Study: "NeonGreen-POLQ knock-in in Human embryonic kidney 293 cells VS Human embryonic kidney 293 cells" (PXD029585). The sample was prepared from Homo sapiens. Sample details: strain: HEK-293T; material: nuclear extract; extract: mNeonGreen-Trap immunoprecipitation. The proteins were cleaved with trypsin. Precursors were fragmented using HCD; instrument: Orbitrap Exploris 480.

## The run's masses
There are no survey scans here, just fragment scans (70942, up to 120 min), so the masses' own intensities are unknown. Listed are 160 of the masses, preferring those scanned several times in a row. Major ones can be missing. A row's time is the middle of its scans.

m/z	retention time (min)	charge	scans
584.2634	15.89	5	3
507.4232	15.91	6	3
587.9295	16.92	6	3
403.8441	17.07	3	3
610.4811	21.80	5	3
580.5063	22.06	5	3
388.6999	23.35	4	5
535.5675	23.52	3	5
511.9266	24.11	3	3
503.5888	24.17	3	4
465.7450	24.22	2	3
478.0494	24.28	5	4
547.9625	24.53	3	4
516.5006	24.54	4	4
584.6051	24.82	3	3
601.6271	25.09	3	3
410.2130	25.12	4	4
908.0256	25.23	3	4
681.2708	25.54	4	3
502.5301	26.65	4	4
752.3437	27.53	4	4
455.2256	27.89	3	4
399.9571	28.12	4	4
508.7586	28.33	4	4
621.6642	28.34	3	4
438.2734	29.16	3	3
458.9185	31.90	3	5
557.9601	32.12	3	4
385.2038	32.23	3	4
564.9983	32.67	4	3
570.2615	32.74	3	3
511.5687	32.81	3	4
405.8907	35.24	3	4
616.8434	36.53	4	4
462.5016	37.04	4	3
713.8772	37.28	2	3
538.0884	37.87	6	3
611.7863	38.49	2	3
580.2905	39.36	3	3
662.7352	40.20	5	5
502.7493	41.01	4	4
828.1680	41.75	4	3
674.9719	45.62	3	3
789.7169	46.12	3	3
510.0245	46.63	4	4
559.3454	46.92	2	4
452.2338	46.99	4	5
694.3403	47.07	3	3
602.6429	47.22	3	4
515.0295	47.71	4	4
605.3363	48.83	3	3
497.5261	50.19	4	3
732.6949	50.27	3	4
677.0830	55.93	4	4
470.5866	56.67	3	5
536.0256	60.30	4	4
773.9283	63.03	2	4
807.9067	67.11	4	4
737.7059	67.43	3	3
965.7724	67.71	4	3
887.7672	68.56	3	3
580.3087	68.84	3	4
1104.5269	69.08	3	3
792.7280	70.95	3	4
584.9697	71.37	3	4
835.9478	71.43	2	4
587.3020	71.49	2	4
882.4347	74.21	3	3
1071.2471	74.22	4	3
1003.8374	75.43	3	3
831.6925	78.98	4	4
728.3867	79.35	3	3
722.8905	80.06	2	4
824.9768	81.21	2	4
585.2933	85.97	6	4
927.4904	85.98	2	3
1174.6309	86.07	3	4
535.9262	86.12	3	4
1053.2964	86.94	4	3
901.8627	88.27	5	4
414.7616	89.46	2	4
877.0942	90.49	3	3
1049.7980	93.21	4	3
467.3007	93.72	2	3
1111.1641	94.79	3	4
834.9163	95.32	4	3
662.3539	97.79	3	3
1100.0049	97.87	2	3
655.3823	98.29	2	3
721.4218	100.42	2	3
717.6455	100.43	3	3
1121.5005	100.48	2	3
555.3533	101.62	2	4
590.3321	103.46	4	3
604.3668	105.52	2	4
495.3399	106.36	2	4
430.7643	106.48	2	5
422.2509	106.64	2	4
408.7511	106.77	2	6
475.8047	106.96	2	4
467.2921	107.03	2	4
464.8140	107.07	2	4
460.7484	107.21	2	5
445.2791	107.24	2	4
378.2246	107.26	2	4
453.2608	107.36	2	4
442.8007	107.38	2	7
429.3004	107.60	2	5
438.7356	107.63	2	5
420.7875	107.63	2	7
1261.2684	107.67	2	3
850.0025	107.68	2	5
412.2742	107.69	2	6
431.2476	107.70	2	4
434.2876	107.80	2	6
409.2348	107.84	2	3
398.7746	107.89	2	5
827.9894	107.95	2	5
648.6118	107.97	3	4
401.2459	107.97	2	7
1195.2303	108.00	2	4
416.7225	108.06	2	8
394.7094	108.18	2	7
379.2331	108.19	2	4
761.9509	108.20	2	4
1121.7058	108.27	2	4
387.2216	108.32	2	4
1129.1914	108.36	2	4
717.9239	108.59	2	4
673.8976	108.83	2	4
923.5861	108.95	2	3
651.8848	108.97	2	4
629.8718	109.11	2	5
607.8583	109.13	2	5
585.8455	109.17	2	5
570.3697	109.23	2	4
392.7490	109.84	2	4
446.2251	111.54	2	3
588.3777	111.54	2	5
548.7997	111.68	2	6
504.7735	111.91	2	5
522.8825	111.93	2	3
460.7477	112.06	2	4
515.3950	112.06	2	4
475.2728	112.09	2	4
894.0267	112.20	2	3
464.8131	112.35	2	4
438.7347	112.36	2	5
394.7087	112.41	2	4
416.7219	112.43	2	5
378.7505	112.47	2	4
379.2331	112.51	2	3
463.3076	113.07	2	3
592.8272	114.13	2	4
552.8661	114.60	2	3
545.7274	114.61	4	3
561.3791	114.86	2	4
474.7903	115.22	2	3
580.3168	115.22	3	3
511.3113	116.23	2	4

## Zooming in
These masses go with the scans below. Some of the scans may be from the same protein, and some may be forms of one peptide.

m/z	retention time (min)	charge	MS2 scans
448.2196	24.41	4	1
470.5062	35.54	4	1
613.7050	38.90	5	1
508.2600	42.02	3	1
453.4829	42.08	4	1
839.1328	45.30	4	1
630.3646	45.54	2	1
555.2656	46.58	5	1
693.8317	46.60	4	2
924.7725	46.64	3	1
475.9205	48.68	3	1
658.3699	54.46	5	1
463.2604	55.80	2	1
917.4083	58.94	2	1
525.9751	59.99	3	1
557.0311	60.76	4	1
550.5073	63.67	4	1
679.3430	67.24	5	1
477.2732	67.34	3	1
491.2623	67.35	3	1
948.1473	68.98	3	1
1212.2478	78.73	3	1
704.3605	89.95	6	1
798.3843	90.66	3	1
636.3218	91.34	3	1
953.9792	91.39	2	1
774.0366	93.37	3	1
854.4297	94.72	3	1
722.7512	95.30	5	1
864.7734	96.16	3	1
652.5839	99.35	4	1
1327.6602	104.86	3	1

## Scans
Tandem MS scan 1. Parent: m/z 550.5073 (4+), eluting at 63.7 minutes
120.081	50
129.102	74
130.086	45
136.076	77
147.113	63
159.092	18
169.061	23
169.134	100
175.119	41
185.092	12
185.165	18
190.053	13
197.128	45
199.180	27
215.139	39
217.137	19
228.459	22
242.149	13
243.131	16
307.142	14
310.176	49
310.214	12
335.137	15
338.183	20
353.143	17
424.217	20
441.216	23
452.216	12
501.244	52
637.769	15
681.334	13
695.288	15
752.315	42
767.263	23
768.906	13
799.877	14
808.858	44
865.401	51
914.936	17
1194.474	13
Peak identities:
y1 +R	175.12
y2 +Y	338.18
y3 +Y	501.24
y10(2+)	695.29
y11(2+) +N	752.32
y12(2+) +L	808.86
y13(2+) +L	865.40
y14(2+) +V	914.94
b2-H2O	169.06
b4-H2O	353.14
b5-H2O	452.22
internal PVL	310.21
imm. Y	136.08
Peptide call: EGSPVLLNCLMYKM[+15.9949]CYYR, 55% / EGSPVLLNCLM[+15.9949]YKMCYYR, 35%
The site of the modification is ambiguous.
Protein: Dolichyl-diphosphooligosaccharide--protein glycosyltransferase subunit STT3A (STT3A, P46977)

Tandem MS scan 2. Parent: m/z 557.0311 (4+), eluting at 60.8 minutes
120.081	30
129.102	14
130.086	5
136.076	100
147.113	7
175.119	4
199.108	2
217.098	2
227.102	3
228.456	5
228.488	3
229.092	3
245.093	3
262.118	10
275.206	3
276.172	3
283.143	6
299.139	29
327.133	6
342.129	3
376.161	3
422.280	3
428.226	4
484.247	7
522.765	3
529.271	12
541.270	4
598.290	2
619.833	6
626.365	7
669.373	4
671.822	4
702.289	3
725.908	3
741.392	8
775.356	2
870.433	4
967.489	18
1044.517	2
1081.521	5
Peak identities:
y1 +K	147.11
y8	1044.52
y8(2+)	522.77
y1-H2O	129.10
y1-NH3	130.09
imm. Y	136.08
Peptide call: KIAAEYYDNLPHYNSWIK, 60% / something unlisted, 40%
Protein: Sphingolipid delta(4)-desaturase DES1 (DEGS1, O15121), if the peptide is right

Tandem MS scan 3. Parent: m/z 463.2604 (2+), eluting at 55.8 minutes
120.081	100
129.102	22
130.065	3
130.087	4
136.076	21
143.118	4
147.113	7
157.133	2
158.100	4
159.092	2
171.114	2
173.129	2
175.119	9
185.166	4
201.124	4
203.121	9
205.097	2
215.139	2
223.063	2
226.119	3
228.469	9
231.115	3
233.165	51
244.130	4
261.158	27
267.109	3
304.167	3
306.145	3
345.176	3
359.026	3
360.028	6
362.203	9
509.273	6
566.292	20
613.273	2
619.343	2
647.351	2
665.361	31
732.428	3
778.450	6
Peak identities:
y1 +K	147.11
y3 +TN	362.20
y4 +F	509.27
y5 +G	566.29
y7 +LV	778.45
b2 +FL	261.16
b6	665.36
y1-H2O	129.10
y1-NH3	130.09
y2-NH3	244.13
y3-NH3	345.18
b6-H2O	647.35
a2	233.17
internal GF	205.10
internal VGF	304.17
internal GFT	306.15
imm. F	120.08
Peptide call: FLVGFTNK, 99%
Protein: Translocon-associated protein subunit alpha (SSR1, P43307)

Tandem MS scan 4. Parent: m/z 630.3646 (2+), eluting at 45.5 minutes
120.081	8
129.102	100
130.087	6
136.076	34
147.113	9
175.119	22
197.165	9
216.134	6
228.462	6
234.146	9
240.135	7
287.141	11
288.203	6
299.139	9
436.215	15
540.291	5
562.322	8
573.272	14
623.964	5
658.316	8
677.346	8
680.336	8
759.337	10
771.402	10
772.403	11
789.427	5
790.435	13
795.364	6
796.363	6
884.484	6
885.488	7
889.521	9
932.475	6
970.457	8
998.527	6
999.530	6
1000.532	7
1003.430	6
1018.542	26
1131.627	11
Peak identities:
y1 +K	147.11
y2 +S	234.15
y5 +SLQ	562.32
y6 +D	677.35
y7 +L	790.44
y9 +EV	1018.54
y10 +I	1131.63
y1-H2O	129.10
y1-NH3	130.09
y2-H2O	216.13
y9-H2O	1000.53
Peptide call: KIEVLDSLQSK, 99%
Protein: Mitofusin-2 (MFN2, O95140)

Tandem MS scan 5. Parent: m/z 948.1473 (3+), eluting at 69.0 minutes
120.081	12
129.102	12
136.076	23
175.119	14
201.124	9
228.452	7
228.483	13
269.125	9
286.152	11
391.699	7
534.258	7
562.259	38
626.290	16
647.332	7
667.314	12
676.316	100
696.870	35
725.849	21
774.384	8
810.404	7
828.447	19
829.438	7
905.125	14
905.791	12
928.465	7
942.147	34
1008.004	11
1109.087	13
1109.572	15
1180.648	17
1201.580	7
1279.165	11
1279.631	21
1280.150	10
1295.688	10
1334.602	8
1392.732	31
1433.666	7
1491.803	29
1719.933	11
Peak identities:
y1 +R	175.12
y6	828.45
y11	1295.69
y12 +P	1392.73
y12(2+)	696.87
y13 +V	1491.80
y15 +LD	1719.93
y19(2+)	1109.09
b2 +ER	286.15
b5 +PQD	626.29
b6(2+) +R	391.70
b9(2+) +PED	562.26
b11(2+) +LD	676.32
b12(2+) +V	725.85
b13(2+) +P	774.38
b18(2+)	1008.00
y9-H2O	1109.57
b2-NH3	269.13
b11-NH3	1334.60
b11-H2O(2+)	667.31
b12-NH3	1433.67
prec-H2O(3+)	942.15
imm. F	120.08
Peptide call: ERPQDRPEDLDVPPALADFIHQQR, 90%
Protein: Exosome complex component 10 (EXOSC10, Q01780)

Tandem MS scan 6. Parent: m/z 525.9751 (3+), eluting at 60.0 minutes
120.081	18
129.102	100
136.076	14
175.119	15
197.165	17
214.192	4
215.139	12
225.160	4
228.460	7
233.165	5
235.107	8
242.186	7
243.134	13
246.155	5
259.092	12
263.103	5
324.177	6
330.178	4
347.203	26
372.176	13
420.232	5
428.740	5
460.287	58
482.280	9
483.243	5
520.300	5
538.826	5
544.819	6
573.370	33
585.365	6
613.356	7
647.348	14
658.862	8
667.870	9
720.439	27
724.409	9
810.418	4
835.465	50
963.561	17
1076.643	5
Peak identities:
y1 +R	175.12
y2 +A	246.16
y3 +T	347.20
y4 +L	460.29
y5 +L	573.37
y6 +F	720.44
y7 +D	835.47
y8 +K	963.56
y8(2+)	482.28
y9 +I	1076.64
y9(2+)	538.83
y11(2+) +EE	667.87
y12(2+) +I	724.41
b2 +KI	242.19
b5 +EEI	613.36
b7(2+) +KD	428.74
y3-NH3	330.18
y11-H2O(2+)	658.86
b2-NH3	225.16
b4-NH3	483.24
b7-NH3(2+)	420.23
a2	214.19
prec-NH3(3+)	520.30
internal LT	215.14
internal DF-CO	235.11
internal IE	243.13
internal EE	259.09
internal DF	263.10
internal IEE	372.18
imm. F	120.08
Peptide call: KIEEIKDFLLTAR, 99%
Protein: Large ribosomal subunit protein eL38 (RPL38, P63173)

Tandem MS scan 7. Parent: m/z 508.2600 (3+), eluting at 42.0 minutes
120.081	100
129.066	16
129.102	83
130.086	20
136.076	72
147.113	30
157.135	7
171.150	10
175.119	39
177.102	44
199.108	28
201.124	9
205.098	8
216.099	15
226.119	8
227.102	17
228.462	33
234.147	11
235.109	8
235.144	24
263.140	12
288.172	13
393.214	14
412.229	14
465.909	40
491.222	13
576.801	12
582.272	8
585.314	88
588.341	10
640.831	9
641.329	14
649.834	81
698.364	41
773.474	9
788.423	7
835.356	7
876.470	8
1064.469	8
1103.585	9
Peak identities:
y1 +K	147.11
y3 +HQ	412.23
y9	1103.59
b2 +GF	205.10
y1-H2O	129.10
y1-NH3	130.09
a2	177.10
imm. F	120.08
imm. Y	136.08
Peptide call: GFSQSSYLQIHQK, 90%
Protein: Zinc finger protein 226 (ZNF226, Q9NYT6)

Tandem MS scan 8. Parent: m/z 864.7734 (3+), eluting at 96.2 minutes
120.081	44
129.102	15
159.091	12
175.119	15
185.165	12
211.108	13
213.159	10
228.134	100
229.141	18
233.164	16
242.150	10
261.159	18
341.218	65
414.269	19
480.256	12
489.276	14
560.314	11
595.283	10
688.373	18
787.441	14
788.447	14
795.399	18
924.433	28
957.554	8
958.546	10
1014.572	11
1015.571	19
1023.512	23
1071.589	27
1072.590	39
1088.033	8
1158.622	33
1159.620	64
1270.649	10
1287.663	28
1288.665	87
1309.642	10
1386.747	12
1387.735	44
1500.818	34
Peak identities:
y1 +R	175.12
y4 +ASF	480.26
y5 +D	595.28
y7 +SL	795.40
y8 +E	924.43
y9 +V	1023.51
b2 +FL	261.16
b12	1309.64
a2	233.16
imm. F	120.08
Peptide call: FLVGFTNKGTEDFIVESLDASFR, 90%
Protein: Translocon-associated protein subunit alpha (SSR1, P43307)

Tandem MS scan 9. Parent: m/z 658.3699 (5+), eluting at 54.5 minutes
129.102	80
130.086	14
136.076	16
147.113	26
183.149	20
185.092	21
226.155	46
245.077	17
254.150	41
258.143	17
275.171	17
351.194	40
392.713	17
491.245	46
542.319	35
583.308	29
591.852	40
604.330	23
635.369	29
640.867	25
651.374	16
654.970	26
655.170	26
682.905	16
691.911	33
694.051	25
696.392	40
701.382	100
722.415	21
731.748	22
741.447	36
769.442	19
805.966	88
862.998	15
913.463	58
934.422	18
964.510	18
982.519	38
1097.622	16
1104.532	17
Peak identities: none made
Peptide call: none found

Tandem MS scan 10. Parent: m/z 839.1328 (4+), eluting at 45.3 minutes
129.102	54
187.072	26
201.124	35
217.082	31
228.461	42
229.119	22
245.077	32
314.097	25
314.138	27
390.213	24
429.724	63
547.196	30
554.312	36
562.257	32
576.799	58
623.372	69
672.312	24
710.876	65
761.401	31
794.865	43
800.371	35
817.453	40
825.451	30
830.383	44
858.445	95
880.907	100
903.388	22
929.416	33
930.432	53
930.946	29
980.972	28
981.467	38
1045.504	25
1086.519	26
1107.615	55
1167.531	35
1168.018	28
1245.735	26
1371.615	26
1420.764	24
Peak identities:
y11	1107.62
y11(2+)	554.31
y14(2+) +PTD	710.88
y15(2+) +T	761.40
b2 +GE	187.07
b6	672.31
b7 +Q	800.37
b8 +E	929.42
y1-H2O	129.10
Peptide call: GERPTMQEQEDSEEGETPTDPSAAHDGIVIK, 60% / something unlisted, 40%
Protein: Zinc finger protein 777 (ZNF777, Q9ULD5), if the peptide is right

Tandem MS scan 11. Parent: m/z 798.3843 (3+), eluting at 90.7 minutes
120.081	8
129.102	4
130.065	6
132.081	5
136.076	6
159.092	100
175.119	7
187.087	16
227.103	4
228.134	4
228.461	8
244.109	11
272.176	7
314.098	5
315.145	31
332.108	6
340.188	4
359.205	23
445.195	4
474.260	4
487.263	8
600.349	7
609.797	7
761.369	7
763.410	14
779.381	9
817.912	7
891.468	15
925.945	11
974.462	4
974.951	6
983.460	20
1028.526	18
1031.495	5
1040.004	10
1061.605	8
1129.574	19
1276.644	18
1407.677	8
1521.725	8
Peak identities:
y1 +R	175.12
y3 +PS	359.21
y4 +Q	487.26
y5 +L	600.35
y6 +Y	763.41
y7 +Q	891.47
y8 +H	1028.53
y9 +T	1129.57
y10 +F	1276.64
y11 +M	1407.68
y12 +N	1521.73
y12(2+)	761.37
y13(2+) +L	817.91
y15(2+) +SE	925.95
y16(2+) +D	983.46
y17(2+) +L	1040.00
b3 +AGW	315.15
y16-H2O(2+)	974.46
y16-NH3(2+)	974.95
y17-NH3(2+)	1031.50
internal LN	228.13
internal GW	244.11
internal DSE-H2O	314.10
internal DSE	332.11
internal LDSE	445.20
imm. F	120.08
imm. Y	136.08
imm. W	159.09
Peptide call: AGWLDSELNMFTHQYLQPSR, 99%
Protein: Mitofusin-2 (MFN2, O95140)

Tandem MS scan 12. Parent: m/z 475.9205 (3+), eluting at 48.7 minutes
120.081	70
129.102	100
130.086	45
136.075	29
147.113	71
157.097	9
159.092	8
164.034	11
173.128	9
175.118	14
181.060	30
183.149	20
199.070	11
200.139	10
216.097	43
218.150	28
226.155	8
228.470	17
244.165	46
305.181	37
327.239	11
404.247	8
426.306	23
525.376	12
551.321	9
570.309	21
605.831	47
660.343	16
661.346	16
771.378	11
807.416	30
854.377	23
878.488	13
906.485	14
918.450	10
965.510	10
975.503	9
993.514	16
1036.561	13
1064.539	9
Peak identities:
y1 +K	147.11
y2 +A	218.15
y3 +S	305.18
y4 +V	404.25
y5 +F	551.32
y10(2+)	570.31
y11(2+) +A	605.83
b2 +SQ	216.10
y1-H2O	129.10
y1-NH3	130.09
y2-H2O	200.14
y12-NH3(2+)	661.35
b2-NH3	199.07
imm. F	120.08
Peptide call: SQAGDRIFFVSAK, 99%
Protein: Mitofusin-2 (MFN2, O95140)

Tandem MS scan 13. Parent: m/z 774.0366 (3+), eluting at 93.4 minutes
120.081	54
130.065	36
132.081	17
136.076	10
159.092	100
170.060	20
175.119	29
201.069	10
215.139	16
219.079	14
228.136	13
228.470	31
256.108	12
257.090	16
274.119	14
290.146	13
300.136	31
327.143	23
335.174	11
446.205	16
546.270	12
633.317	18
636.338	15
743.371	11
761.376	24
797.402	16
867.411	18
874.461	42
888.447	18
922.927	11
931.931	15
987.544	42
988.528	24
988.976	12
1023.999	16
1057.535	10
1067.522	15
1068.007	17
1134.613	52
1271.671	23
Peak identities:
y1 +R	175.12
y2 +D	290.15
y5 +TLE	633.32
y6 +Q	761.38
y7 +L	874.46
y8 +I	987.54
y9 +F	1134.61
y10 +H	1271.67
y10(2+)	636.34
y14(2+)	867.41
y15(2+) +E	931.93
y17(2+) +AL	1024.00
b2 +WS	274.12
y6-H2O	743.37
y15-H2O(2+)	922.93
b2-H2O	256.11
b3-H2O	327.14
internal TL	215.14
imm. F	120.08
imm. W	159.09
Peptide call: WSALESEDMHFILQTLEDR, 99%
Protein: Ribonuclease P protein subunit p38 (RPP38, P78345)

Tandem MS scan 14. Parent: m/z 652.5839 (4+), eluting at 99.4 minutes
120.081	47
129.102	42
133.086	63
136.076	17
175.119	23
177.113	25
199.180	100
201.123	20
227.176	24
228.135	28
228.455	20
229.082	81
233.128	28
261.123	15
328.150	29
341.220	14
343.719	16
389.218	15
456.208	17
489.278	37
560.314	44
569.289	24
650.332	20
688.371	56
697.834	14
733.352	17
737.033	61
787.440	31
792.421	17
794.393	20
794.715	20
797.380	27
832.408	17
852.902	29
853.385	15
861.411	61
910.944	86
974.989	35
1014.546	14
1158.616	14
Peak identities:
y1 +R	175.12
y5(2+)	343.72
y11(2+)	697.83
y12(2+) +A	733.35
y13(2+) +Q	797.38
y14(2+) +Q	861.41
y15(2+) +V	910.94
y16(2+) +K	974.99
y16(3+)	650.33
y18(3+) +PY	737.03
y20(3+) +GD	794.39
b2 +II	227.18
b7	787.44
y14-NH3(2+)	852.90
a2	199.18
internal VQ	228.14
internal PY-CO	233.13
internal PY	261.12
internal PYK	389.22
imm. Y	136.08
Peptide call: IIGDPYKVQQACEMVMDILRER, 90%
Protein: Far upstream element-binding protein 2 (KHSRP, Q92945)

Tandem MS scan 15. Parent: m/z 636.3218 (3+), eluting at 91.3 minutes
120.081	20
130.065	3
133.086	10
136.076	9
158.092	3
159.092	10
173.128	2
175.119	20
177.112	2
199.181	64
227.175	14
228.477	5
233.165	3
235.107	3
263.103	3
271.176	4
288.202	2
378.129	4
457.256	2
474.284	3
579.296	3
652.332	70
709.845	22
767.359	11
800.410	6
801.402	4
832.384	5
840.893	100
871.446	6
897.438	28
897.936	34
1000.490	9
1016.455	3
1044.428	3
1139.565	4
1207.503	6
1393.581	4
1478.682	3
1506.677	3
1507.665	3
Peak identities:
y1 +R	175.12
y2 +L	288.20
y3 +W	474.28
y5 +YY	800.41
y6 +A	871.45
y7 +E	1000.49
y9(2+) +FR	652.33
y10(2+) +D	709.85
y11(2+) +D	767.36
y12(2+) +F	840.89
y13(2+) +I	897.44
b2 +II	227.18
y1-NH3	158.09
y2-NH3	271.18
y3-NH3	457.26
y8-NH3	1139.57
y12-NH3(2+)	832.38
a2	199.18
internal AY	235.11
internal FD	263.10
internal FDD	378.13
imm. F	120.08
imm. Y	136.08
imm. W	159.09
y13(2+) iso1	897.94
Peptide call: IIFDDFREAYYWLR, 99%
Protein: Dolichyl-diphosphooligosaccharide--protein glycosyltransferase subunit STT3A (STT3A, P46977)

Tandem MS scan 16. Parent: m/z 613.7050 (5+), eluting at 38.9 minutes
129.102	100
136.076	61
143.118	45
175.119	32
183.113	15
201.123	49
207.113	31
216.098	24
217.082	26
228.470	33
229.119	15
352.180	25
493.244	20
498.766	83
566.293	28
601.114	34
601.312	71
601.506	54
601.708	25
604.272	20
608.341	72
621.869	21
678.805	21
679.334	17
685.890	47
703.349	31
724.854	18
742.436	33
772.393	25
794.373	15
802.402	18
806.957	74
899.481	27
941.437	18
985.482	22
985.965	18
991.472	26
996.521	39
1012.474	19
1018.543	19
Peak identities:
y1 +R	175.12
y4 +DIY	566.29
y5 +H	703.35
y5(2+)	352.18
y7 +PV	899.48
y8 +P	996.52
y8(2+)	498.77
b12(2+)	678.81
a2	143.12
imm. Y	136.08
Peptide call: AVKRPNEDSDEDEEKGAVVPPVHDIYR, 60% / something unlisted, 40%
Protein: Cleavage stimulation factor subunit 3 (CSTF3, Q12996), if the peptide is right

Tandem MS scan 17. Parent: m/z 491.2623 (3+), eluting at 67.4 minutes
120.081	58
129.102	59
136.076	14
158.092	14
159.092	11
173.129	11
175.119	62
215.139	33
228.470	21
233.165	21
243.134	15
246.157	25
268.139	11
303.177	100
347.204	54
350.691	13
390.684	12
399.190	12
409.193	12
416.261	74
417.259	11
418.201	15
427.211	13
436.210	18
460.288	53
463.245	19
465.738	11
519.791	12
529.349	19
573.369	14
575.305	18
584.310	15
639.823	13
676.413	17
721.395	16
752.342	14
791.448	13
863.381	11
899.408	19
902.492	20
Relative to scan 6, the neutral mass is about 104.14 Da lighter. Shared peaks include that scan's y1, y2, y3, y4 and y5.
Peak identities:
y1 +R	175.12
y2 +A	246.16
y3 +T	347.20
y4 +L	460.29
y5 +L	573.37
b2 +IE	243.13
b6	752.34
b7 +F	899.41
y1-NH3	158.09
a2	215.14
imm. F	120.08
Peptide call: IEEIKDFLLTAR and an aluminium ion in place of three protons (+23.958 Da), position not fixed by the fragments, 90%
Protein: Large ribosomal subunit protein eL38 (RPL38, P63173)

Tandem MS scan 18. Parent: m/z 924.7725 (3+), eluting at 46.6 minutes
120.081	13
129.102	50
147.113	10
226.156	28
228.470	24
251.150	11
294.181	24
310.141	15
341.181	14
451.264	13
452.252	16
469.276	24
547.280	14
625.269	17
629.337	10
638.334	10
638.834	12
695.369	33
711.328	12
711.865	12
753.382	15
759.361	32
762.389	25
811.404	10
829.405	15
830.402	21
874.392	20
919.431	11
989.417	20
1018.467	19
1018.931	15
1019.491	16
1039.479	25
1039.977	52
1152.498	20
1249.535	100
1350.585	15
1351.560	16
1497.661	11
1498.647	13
Peak identities:
y1 +K	147.11
y2 +F	294.18
y6	711.33
y7 +Y	874.39
y8 +D	989.42
y9 +Y	1152.50
y10 +P	1249.54
y10(2+)	625.27
y11 +T	1350.59
y12 +F	1497.66
y17(2+)	1039.48
b2 +KP	226.16
b4 +KD	469.28
b6 +PE	695.37
b11(2+)	638.33
b12(2+) +F	711.87
b13(2+) +T	762.39
y1-H2O	129.10
b4-H2O	451.26
b4-NH3	452.25
b13-H2O(2+)	753.38
internal PKD	341.18
imm. F	120.08
b11(2+) iso1	638.83
y17(2+) iso1	1039.98
Peptide call: KPKDPEPPEKEFTPYDYSQSDFK, 99%
Protein: Exosome complex component 10 (EXOSC10, Q01780)

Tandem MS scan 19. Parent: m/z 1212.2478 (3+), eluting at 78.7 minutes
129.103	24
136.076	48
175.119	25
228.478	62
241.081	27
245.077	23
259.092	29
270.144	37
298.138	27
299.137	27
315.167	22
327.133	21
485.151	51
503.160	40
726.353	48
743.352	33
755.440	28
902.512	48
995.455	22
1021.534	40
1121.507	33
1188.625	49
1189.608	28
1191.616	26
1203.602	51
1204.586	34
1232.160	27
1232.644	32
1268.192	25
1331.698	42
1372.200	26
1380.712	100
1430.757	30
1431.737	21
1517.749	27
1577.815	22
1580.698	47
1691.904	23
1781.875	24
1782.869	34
Peak identities:
y7	755.44
y8 +F	902.51
y11 +GED	1203.60
y12 +K	1331.70
y13 +V	1430.76
y14 +F	1577.82
y22(2+)	1188.63
y23(2+) +S	1232.16
y26(2+) +PEA	1380.71
b2 +EE	259.09
b4 +ED	503.16
y1-H2O	129.10
y26-NH3(2+)	1372.20
b2-H2O	241.08
b4-H2O	485.15
internal ED	245.08
internal PEA	298.14
internal KGE	315.17
Peptide call: EEEDVSGEPEASPSADTTILFVKGEDFPANNIVK, 90%
Protein: Translocon-associated protein subunit alpha (SSR1, P43307)

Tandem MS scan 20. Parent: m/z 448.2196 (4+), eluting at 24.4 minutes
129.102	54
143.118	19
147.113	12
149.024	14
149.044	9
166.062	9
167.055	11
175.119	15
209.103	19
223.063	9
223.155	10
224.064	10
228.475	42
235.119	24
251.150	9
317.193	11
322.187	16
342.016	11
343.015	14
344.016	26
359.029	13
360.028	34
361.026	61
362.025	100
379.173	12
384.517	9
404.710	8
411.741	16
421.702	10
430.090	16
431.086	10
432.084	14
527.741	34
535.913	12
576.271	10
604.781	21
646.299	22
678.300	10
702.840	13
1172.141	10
Peak identities:
y1 +R	175.12
y3 +AA	317.19
y7(2+)	421.70
y9(2+) +PD	527.74
y10(2+) +P	576.27
y10(3+)	384.52
y11(2+) +G	604.78
y12(2+) +M[+15.9949]	678.30
y14(3+) +HI	535.91
b3 +IAH	322.19
y12-CH4SO(2+)	646.30
Peptide call: IAHIM[+15.9949]GPPDRCEHAAR, 99%
Protein: Far upstream element-binding protein 2 (KHSRP, Q92945)

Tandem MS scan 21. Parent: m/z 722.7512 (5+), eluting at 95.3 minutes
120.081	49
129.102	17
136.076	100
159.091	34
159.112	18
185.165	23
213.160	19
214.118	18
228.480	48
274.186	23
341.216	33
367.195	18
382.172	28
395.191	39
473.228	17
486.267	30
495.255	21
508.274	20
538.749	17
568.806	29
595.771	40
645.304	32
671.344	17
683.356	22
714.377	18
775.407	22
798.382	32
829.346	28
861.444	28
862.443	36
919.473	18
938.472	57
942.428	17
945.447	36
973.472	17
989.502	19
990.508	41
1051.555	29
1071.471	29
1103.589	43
Peak identities:
y6	683.36
y7 +D	798.38
y8 +F	945.45
y8(2+)	473.23
y9(2+) +M	538.75
y10(2+) +N	595.77
y11(2+) +V	645.30
b8	829.35
b9 +I	942.43
b10 +E	1071.47
imm. F	120.08
imm. Y	136.08
imm. W	159.09
Peptide call: VFHGADSDIEWLQKDFGLYVVNMFDTHQAAR, 90%
Protein: Exosome complex component 10 (EXOSC10, Q01780)

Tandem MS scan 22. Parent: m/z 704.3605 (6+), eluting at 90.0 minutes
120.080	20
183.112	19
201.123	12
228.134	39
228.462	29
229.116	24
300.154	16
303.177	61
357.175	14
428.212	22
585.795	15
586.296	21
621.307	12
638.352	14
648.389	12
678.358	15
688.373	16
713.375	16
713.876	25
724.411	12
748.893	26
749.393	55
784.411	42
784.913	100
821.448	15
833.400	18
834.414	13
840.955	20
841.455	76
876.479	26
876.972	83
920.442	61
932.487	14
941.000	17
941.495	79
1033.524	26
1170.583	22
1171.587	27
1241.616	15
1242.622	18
Peak identities: none made
Peptide call: not identified
Several fragments fit a peptide of similar m/z: GAVEALAAALAHISGATSVDQR, charge 3, m/z 703.38; its peaks: b3 228.13, y2 303.18, b4 357.18, b5 428.21, y9 920.44, y10 1033.52, y11 1170.58, y12 1241.62

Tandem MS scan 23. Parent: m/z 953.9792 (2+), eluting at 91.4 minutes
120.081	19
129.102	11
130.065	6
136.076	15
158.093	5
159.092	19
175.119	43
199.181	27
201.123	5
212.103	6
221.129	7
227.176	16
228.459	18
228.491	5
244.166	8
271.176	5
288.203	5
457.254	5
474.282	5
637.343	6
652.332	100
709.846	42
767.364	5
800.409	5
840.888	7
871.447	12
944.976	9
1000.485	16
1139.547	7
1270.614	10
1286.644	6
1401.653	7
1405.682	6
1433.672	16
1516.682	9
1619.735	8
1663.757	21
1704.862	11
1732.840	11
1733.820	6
The same neutral mass as scan 15, in a different charge state and at about the same time. The peaks in common include scan 15's y3, y5, y6, y7, y9(2+), y10(2+), y11(2+) and y12(2+).
Peak identities:
y1 +R	175.12
y2 +L	288.20
y3 +W	474.28
y4 +Y	637.34
y5 +Y	800.41
y6 +A	871.45
y7 +E	1000.49
y9(2+) +FR	652.33
y10(2+) +D	709.85
y11(2+) +D	767.36
y12(2+) +F	840.89
b2 +II	227.18
b10	1270.61
b11 +Y	1433.67
b13 +WL	1732.84
y1-NH3	158.09
y2-NH3	271.18
y3-NH3	457.25
y9-NH3	1286.64
y10-NH3	1401.65
y11-NH3	1516.68
y12-NH3	1663.76
a2	199.18
a11	1405.68
prec-H2O(2+)	944.98
imm. F	120.08
imm. Y	136.08
imm. W	159.09
Peptide call: IIFDDFREAYYWLR, 99%
Protein: Dolichyl-diphosphooligosaccharide--protein glycosyltransferase subunit STT3A (STT3A, P46977)

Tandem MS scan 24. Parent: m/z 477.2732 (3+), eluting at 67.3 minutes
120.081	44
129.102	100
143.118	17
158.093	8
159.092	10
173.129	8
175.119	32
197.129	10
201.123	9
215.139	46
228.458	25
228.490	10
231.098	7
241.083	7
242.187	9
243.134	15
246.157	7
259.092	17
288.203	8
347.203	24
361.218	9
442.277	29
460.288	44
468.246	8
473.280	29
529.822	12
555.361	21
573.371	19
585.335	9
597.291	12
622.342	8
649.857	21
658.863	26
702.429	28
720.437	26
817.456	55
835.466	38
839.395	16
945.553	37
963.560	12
Peak identities: none made
Peptide call: no peptide assigned

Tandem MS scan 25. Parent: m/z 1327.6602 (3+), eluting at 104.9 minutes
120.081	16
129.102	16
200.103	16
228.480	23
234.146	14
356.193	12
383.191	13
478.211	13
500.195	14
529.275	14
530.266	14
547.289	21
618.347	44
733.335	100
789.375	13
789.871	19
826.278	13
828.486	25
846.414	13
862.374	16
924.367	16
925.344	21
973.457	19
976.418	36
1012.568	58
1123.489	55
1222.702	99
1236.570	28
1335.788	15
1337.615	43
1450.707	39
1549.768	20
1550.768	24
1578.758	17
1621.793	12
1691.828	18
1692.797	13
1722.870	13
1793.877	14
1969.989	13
Peak identities:
y2 +SK	234.15
y4 +ED	478.21
y7 +PSA	733.34
y8 +E	862.37
y9 +N	976.42
y10 +F	1123.49
y11 +L	1236.57
y12 +T	1337.62
y13 +I	1450.71
y14 +V	1549.77
b2 +QA	200.10
b5 +SLF	547.29
y1-H2O	129.10
b4-NH3	383.19
b5-H2O	529.28
b5-NH3	530.27
b18-NH3(2+)	973.46
internal PSAED	500.20
imm. F	120.08
y14 iso1	1550.77
Peptide call: QASLFPDEKEDNLLGTTCLIATAVITLFNEPSAEDSK, 90%
Protein: Exosome complex component 10 (EXOSC10, Q01780)

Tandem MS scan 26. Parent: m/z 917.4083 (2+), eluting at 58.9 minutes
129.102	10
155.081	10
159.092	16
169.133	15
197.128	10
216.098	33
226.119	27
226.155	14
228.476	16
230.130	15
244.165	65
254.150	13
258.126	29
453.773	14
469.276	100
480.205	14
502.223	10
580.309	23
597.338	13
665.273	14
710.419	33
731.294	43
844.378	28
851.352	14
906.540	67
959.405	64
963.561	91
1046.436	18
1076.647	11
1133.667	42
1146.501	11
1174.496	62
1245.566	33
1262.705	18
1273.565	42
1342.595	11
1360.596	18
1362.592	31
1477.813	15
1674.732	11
Peak identities:
y6	665.27
y7 +W	851.35
y12	1362.59
b2 +WA	258.13
y1-H2O	129.10
a2	230.13
imm. W	159.09
Peptide call: WAVDPQNTAWSNDDSK, 90%
Protein: PIN2/TERF1-interacting telomerase inhibitor 1 (PINX1, Q96BK5)
Likely also present: TREDNDLDSQVSQEGLGPVLQPQPK, charge 3, m/z 917.46; its peaks: y2 244.17, y4 469.28, b4 502.22, y5 597.34, y6 710.42, b6 731.29, b7 844.38, y8 906.54, b8 959.41, y9 963.56, b9 1046.44, y10 1076.65, y11 1133.67, b10 1174.50, y12 1262.71, b11 1273.57, b12 1360.60

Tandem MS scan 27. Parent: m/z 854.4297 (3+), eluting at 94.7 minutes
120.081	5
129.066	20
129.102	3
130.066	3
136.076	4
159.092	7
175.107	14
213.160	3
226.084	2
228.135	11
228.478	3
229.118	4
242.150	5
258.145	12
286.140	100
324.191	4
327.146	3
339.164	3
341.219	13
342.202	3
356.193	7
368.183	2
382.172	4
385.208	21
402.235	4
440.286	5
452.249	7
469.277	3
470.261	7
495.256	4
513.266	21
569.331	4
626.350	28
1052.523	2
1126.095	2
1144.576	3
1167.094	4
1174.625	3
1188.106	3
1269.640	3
Peak identities:
y17(2+)	1052.52
y19(2+) +AL	1144.58
y20(2+) +S	1188.11
y1-H2O	129.10
b3-H2O	327.15
imm. F	120.08
imm. W	159.09
Peptide call: WSALESEDMHFILQTLEDRLK, 60% / something unlisted, 40%
Protein: Ribonuclease P protein subunit p38 (RPP38, P78345), if the peptide is right

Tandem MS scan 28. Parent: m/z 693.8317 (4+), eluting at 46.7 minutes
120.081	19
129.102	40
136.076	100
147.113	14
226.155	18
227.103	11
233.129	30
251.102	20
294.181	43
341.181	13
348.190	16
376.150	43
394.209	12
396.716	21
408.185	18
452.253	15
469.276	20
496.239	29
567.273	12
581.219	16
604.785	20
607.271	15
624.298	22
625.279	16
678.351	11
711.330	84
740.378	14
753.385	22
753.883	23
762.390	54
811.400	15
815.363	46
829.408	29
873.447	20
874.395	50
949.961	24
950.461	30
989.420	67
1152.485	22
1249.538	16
The same neutral mass as scan 18, at another charge and at about the same time. The peaks in common include that scan's b13(2+), y1, y2, y6, y7, y8, y9 and y10.
Peak identities:
y1 +K	147.11
y2 +F	294.18
y4 +SD	496.24
y5 +Q	624.30
y6 +S	711.33
y7 +Y	874.40
y8 +D	989.42
y9 +Y	1152.49
y10 +P	1249.54
b2 +KP	226.16
b4 +KD	469.28
b6(2+) +PE	348.19
b7(2+) +P	396.72
b13(2+)	762.39
b16(2+) +PYD	949.96
y1-H2O	129.10
y5-NH3	607.27
b4-NH3	452.25
b6-NH3	678.35
b13-H2O(2+)	753.39
b13-NH3(2+)	753.88
internal PE	227.10
internal YS	251.10
internal PKD	341.18
internal PYD	376.15
internal PKDPE	567.27
imm. F	120.08
imm. Y	136.08
b16(2+) iso1	950.46
Peptide call: KPKDPEPPEKEFTPYDYSQSDFK, 99%
Protein: Exosome complex component 10 (EXOSC10, Q01780)

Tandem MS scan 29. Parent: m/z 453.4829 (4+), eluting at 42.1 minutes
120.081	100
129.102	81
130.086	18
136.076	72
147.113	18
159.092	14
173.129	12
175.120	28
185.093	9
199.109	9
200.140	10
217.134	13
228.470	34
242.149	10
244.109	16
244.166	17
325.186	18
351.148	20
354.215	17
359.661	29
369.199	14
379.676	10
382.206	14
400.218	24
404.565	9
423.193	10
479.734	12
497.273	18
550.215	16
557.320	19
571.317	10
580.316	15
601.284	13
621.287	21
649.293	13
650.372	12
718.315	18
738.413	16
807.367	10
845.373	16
Peak identities:
y1 +R	175.12
y3 +GH	369.20
y5 +HD	621.29
y6(2+) +H	379.68
y7 +S	845.37
y7(2+)	423.19
y8(2+) +I	479.73
y10(2+) +GW	601.28
b4	400.22
b5 +P	497.27
b4-H2O	382.21
b7-H2O(2+)	325.19
imm. W	159.09
Peptide call: KGVDPIGWISHHDGHR, 99%
Protein: Zinc finger protein 226 (ZNF226, Q9NYT6)

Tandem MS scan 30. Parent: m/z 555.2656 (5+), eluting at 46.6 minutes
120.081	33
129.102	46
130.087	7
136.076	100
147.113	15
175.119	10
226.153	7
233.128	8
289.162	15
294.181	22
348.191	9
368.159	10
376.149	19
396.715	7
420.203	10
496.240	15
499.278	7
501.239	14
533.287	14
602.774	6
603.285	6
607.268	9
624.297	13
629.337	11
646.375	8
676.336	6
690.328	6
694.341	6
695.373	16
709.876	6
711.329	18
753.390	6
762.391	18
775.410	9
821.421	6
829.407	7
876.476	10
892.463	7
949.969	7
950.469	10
Same neutral mass as scan 18, in a different charge state and at about the same time. Recurring here: that scan's b2, b6, b13(2+), y1, y2 and y6.
Peak identities:
y1 +K	147.11
y2 +F	294.18
y4 +SD	496.24
y5 +Q	624.30
y6 +S	711.33
b2 +KP	226.15
b6	695.37
b6(2+)	348.19
b7(2+) +P	396.72
b13(2+)	762.39
b16(2+) +PYD	949.97
y1-H2O	129.10
y1-NH3	130.09
y5-NH3	607.27
b13-H2O(2+)	753.39
internal PYD	376.15
imm. F	120.08
imm. Y	136.08
b16(2+) iso1	950.47
Peptide call: KPKDPEPPEKEFTPYDYSQSDFK, 99%
Protein: Exosome complex component 10 (EXOSC10, Q01780)

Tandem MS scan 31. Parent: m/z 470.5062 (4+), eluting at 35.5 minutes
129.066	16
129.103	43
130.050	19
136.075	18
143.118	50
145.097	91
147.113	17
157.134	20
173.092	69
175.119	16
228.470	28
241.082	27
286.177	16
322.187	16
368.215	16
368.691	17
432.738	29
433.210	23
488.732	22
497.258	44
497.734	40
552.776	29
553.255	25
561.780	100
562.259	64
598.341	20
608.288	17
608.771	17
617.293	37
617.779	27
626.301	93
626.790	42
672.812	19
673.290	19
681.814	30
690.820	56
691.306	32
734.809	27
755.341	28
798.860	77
Peak identities:
y1 +K	147.11
y11(2+)	598.34
y1-H2O	129.10
a2	143.12
Peptide call: GLGAQEQGATDHIKVQVK, 60% / something unlisted, 40%
Protein: PIN2/TERF1-interacting telomerase inhibitor 1 (PINX1, Q96BK5), if the peptide is right

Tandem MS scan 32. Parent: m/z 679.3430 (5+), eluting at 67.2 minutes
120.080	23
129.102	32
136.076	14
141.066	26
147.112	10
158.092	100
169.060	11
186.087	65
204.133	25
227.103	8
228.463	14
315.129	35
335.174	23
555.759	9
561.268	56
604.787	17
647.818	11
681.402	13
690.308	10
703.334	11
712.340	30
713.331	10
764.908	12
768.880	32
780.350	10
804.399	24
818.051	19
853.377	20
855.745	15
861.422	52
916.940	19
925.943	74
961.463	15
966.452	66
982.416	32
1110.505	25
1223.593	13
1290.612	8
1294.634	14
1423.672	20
Peak identities:
y9(2+)	604.79
y19(3+)	780.35
y20(3+) +L	818.05
y21(3+) +I	855.75
b6	681.40
b21(3+)	804.40
y1-NH3	158.09
imm. F	120.08
imm. Y	136.08
Peptide call: LSRPNIFILNNRWDASASEPEYMEEVRR, 60% / something unlisted, 40%
Protein: Mitofusin-2 (MFN2, O95140), if the peptide is right

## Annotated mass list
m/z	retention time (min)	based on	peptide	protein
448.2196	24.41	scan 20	IAHIM[+15.9949]GPPDRCEHAAR	KHSRP
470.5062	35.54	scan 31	GLGAQEQGATDHIKVQVK (uncertain)	PINX1, if the peptide is right
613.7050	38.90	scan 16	AVKRPNEDSDEDEEKGAVVPPVHDIYR (uncertain)	CSTF3, if the peptide is right
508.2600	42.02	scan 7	GFSQSSYLQIHQK	ZNF226
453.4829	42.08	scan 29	KGVDPIGWISHHDGHR	ZNF226
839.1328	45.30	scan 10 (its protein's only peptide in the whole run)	GERPTMQEQEDSEEGETPTDPSAAHDGIVIK (uncertain)	ZNF777, if the peptide is right (rests on one peptide)
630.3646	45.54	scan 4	KIEVLDSLQSK	MFN2
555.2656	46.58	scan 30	KPKDPEPPEKEFTPYDYSQSDFK	EXOSC10
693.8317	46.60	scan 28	KPKDPEPPEKEFTPYDYSQSDFK	EXOSC10
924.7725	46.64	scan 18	KPKDPEPPEKEFTPYDYSQSDFK	EXOSC10
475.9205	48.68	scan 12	SQAGDRIFFVSAK	MFN2
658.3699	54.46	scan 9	unknown	-
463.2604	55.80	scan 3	FLVGFTNK	SSR1
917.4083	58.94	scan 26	WAVDPQNTAWSNDDSK	PINX1
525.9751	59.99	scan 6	KIEEIKDFLLTAR	RPL38
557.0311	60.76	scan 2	KIAAEYYDNLPHYNSWIK (uncertain)	DEGS1, if the peptide is right
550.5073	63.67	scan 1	EGSPVLLNCLMYKM[+15.9949]CYYR (site uncertain)	STT3A
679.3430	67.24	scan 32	LSRPNIFILNNRWDASASEPEYMEEVRR (uncertain)	MFN2, if the peptide is right
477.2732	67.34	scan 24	unknown	-
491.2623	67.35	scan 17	IEEIKDFLLTAR plus an aluminium ion in place of three protons (+23.958 Da), site not determined	RPL38
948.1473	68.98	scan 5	ERPQDRPEDLDVPPALADFIHQQR	EXOSC10
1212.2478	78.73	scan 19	EEEDVSGEPEASPSADTTILFVKGEDFPANNIVK	SSR1
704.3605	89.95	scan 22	unknown	-
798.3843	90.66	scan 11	AGWLDSELNMFTHQYLQPSR	MFN2
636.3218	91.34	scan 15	IIFDDFREAYYWLR	STT3A
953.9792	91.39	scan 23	IIFDDFREAYYWLR	STT3A
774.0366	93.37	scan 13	WSALESEDMHFILQTLEDR	RPP38
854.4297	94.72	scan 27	WSALESEDMHFILQTLEDRLK (uncertain)	RPP38, if the peptide is right
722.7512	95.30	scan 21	VFHGADSDIEWLQKDFGLYVVNMFDTHQAAR	EXOSC10
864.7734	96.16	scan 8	FLVGFTNKGTEDFIVESLDASFR	SSR1
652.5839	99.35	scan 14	IIGDPYKVQQACEMVMDILRER	KHSRP
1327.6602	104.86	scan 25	QASLFPDEKEDNLLGTTCLIATAVITLFNEPSAEDSK	EXOSC10

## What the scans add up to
- Scans 1, 15 and 23: 2 peptides of Dolichyl-diphosphooligosaccharide--protein glycosyltransferase subunit STT3A (STT3A, P46977). These scans cover residues 500-513 and 629-646 of its 705 residues.
- Scans 3, 8 and 19: 3 peptides of Translocon-associated protein subunit alpha (SSR1, P43307). These scans cover residues 69-125 of its 286 residues.
- Scans 4, 11 and 12: 3 peptides of Mitofusin-2 (MFN2, O95140). These scans cover residues 295-307, 720-730 and 738-757 of its 757 residues. Scan 32 may belong here too.
- Scans 5, 18, 21, 25, 28 and 30: 4 peptides of Exosome complex component 10 (EXOSC10, Q01780). These scans cover residues 222-245, 364-394, 634-670 and 804-826 of its 885 residues.
- Scans 6 and 17: 2 peptides of Large ribosomal subunit protein eL38 (RPL38, P63173). These scans cover residues 4-16 of its 70 residues.
- Scans 7 and 29: 2 peptides of Zinc finger protein 226 (ZNF226, Q9NYT6). These scans cover residues 201-216 and 539-551 of its 803 residues.
- Scans 14 and 20: 2 peptides of Far upstream element-binding protein 2 (KHSRP, Q92945). These scans cover residues 285-306 and 369-384 of its 711 residues.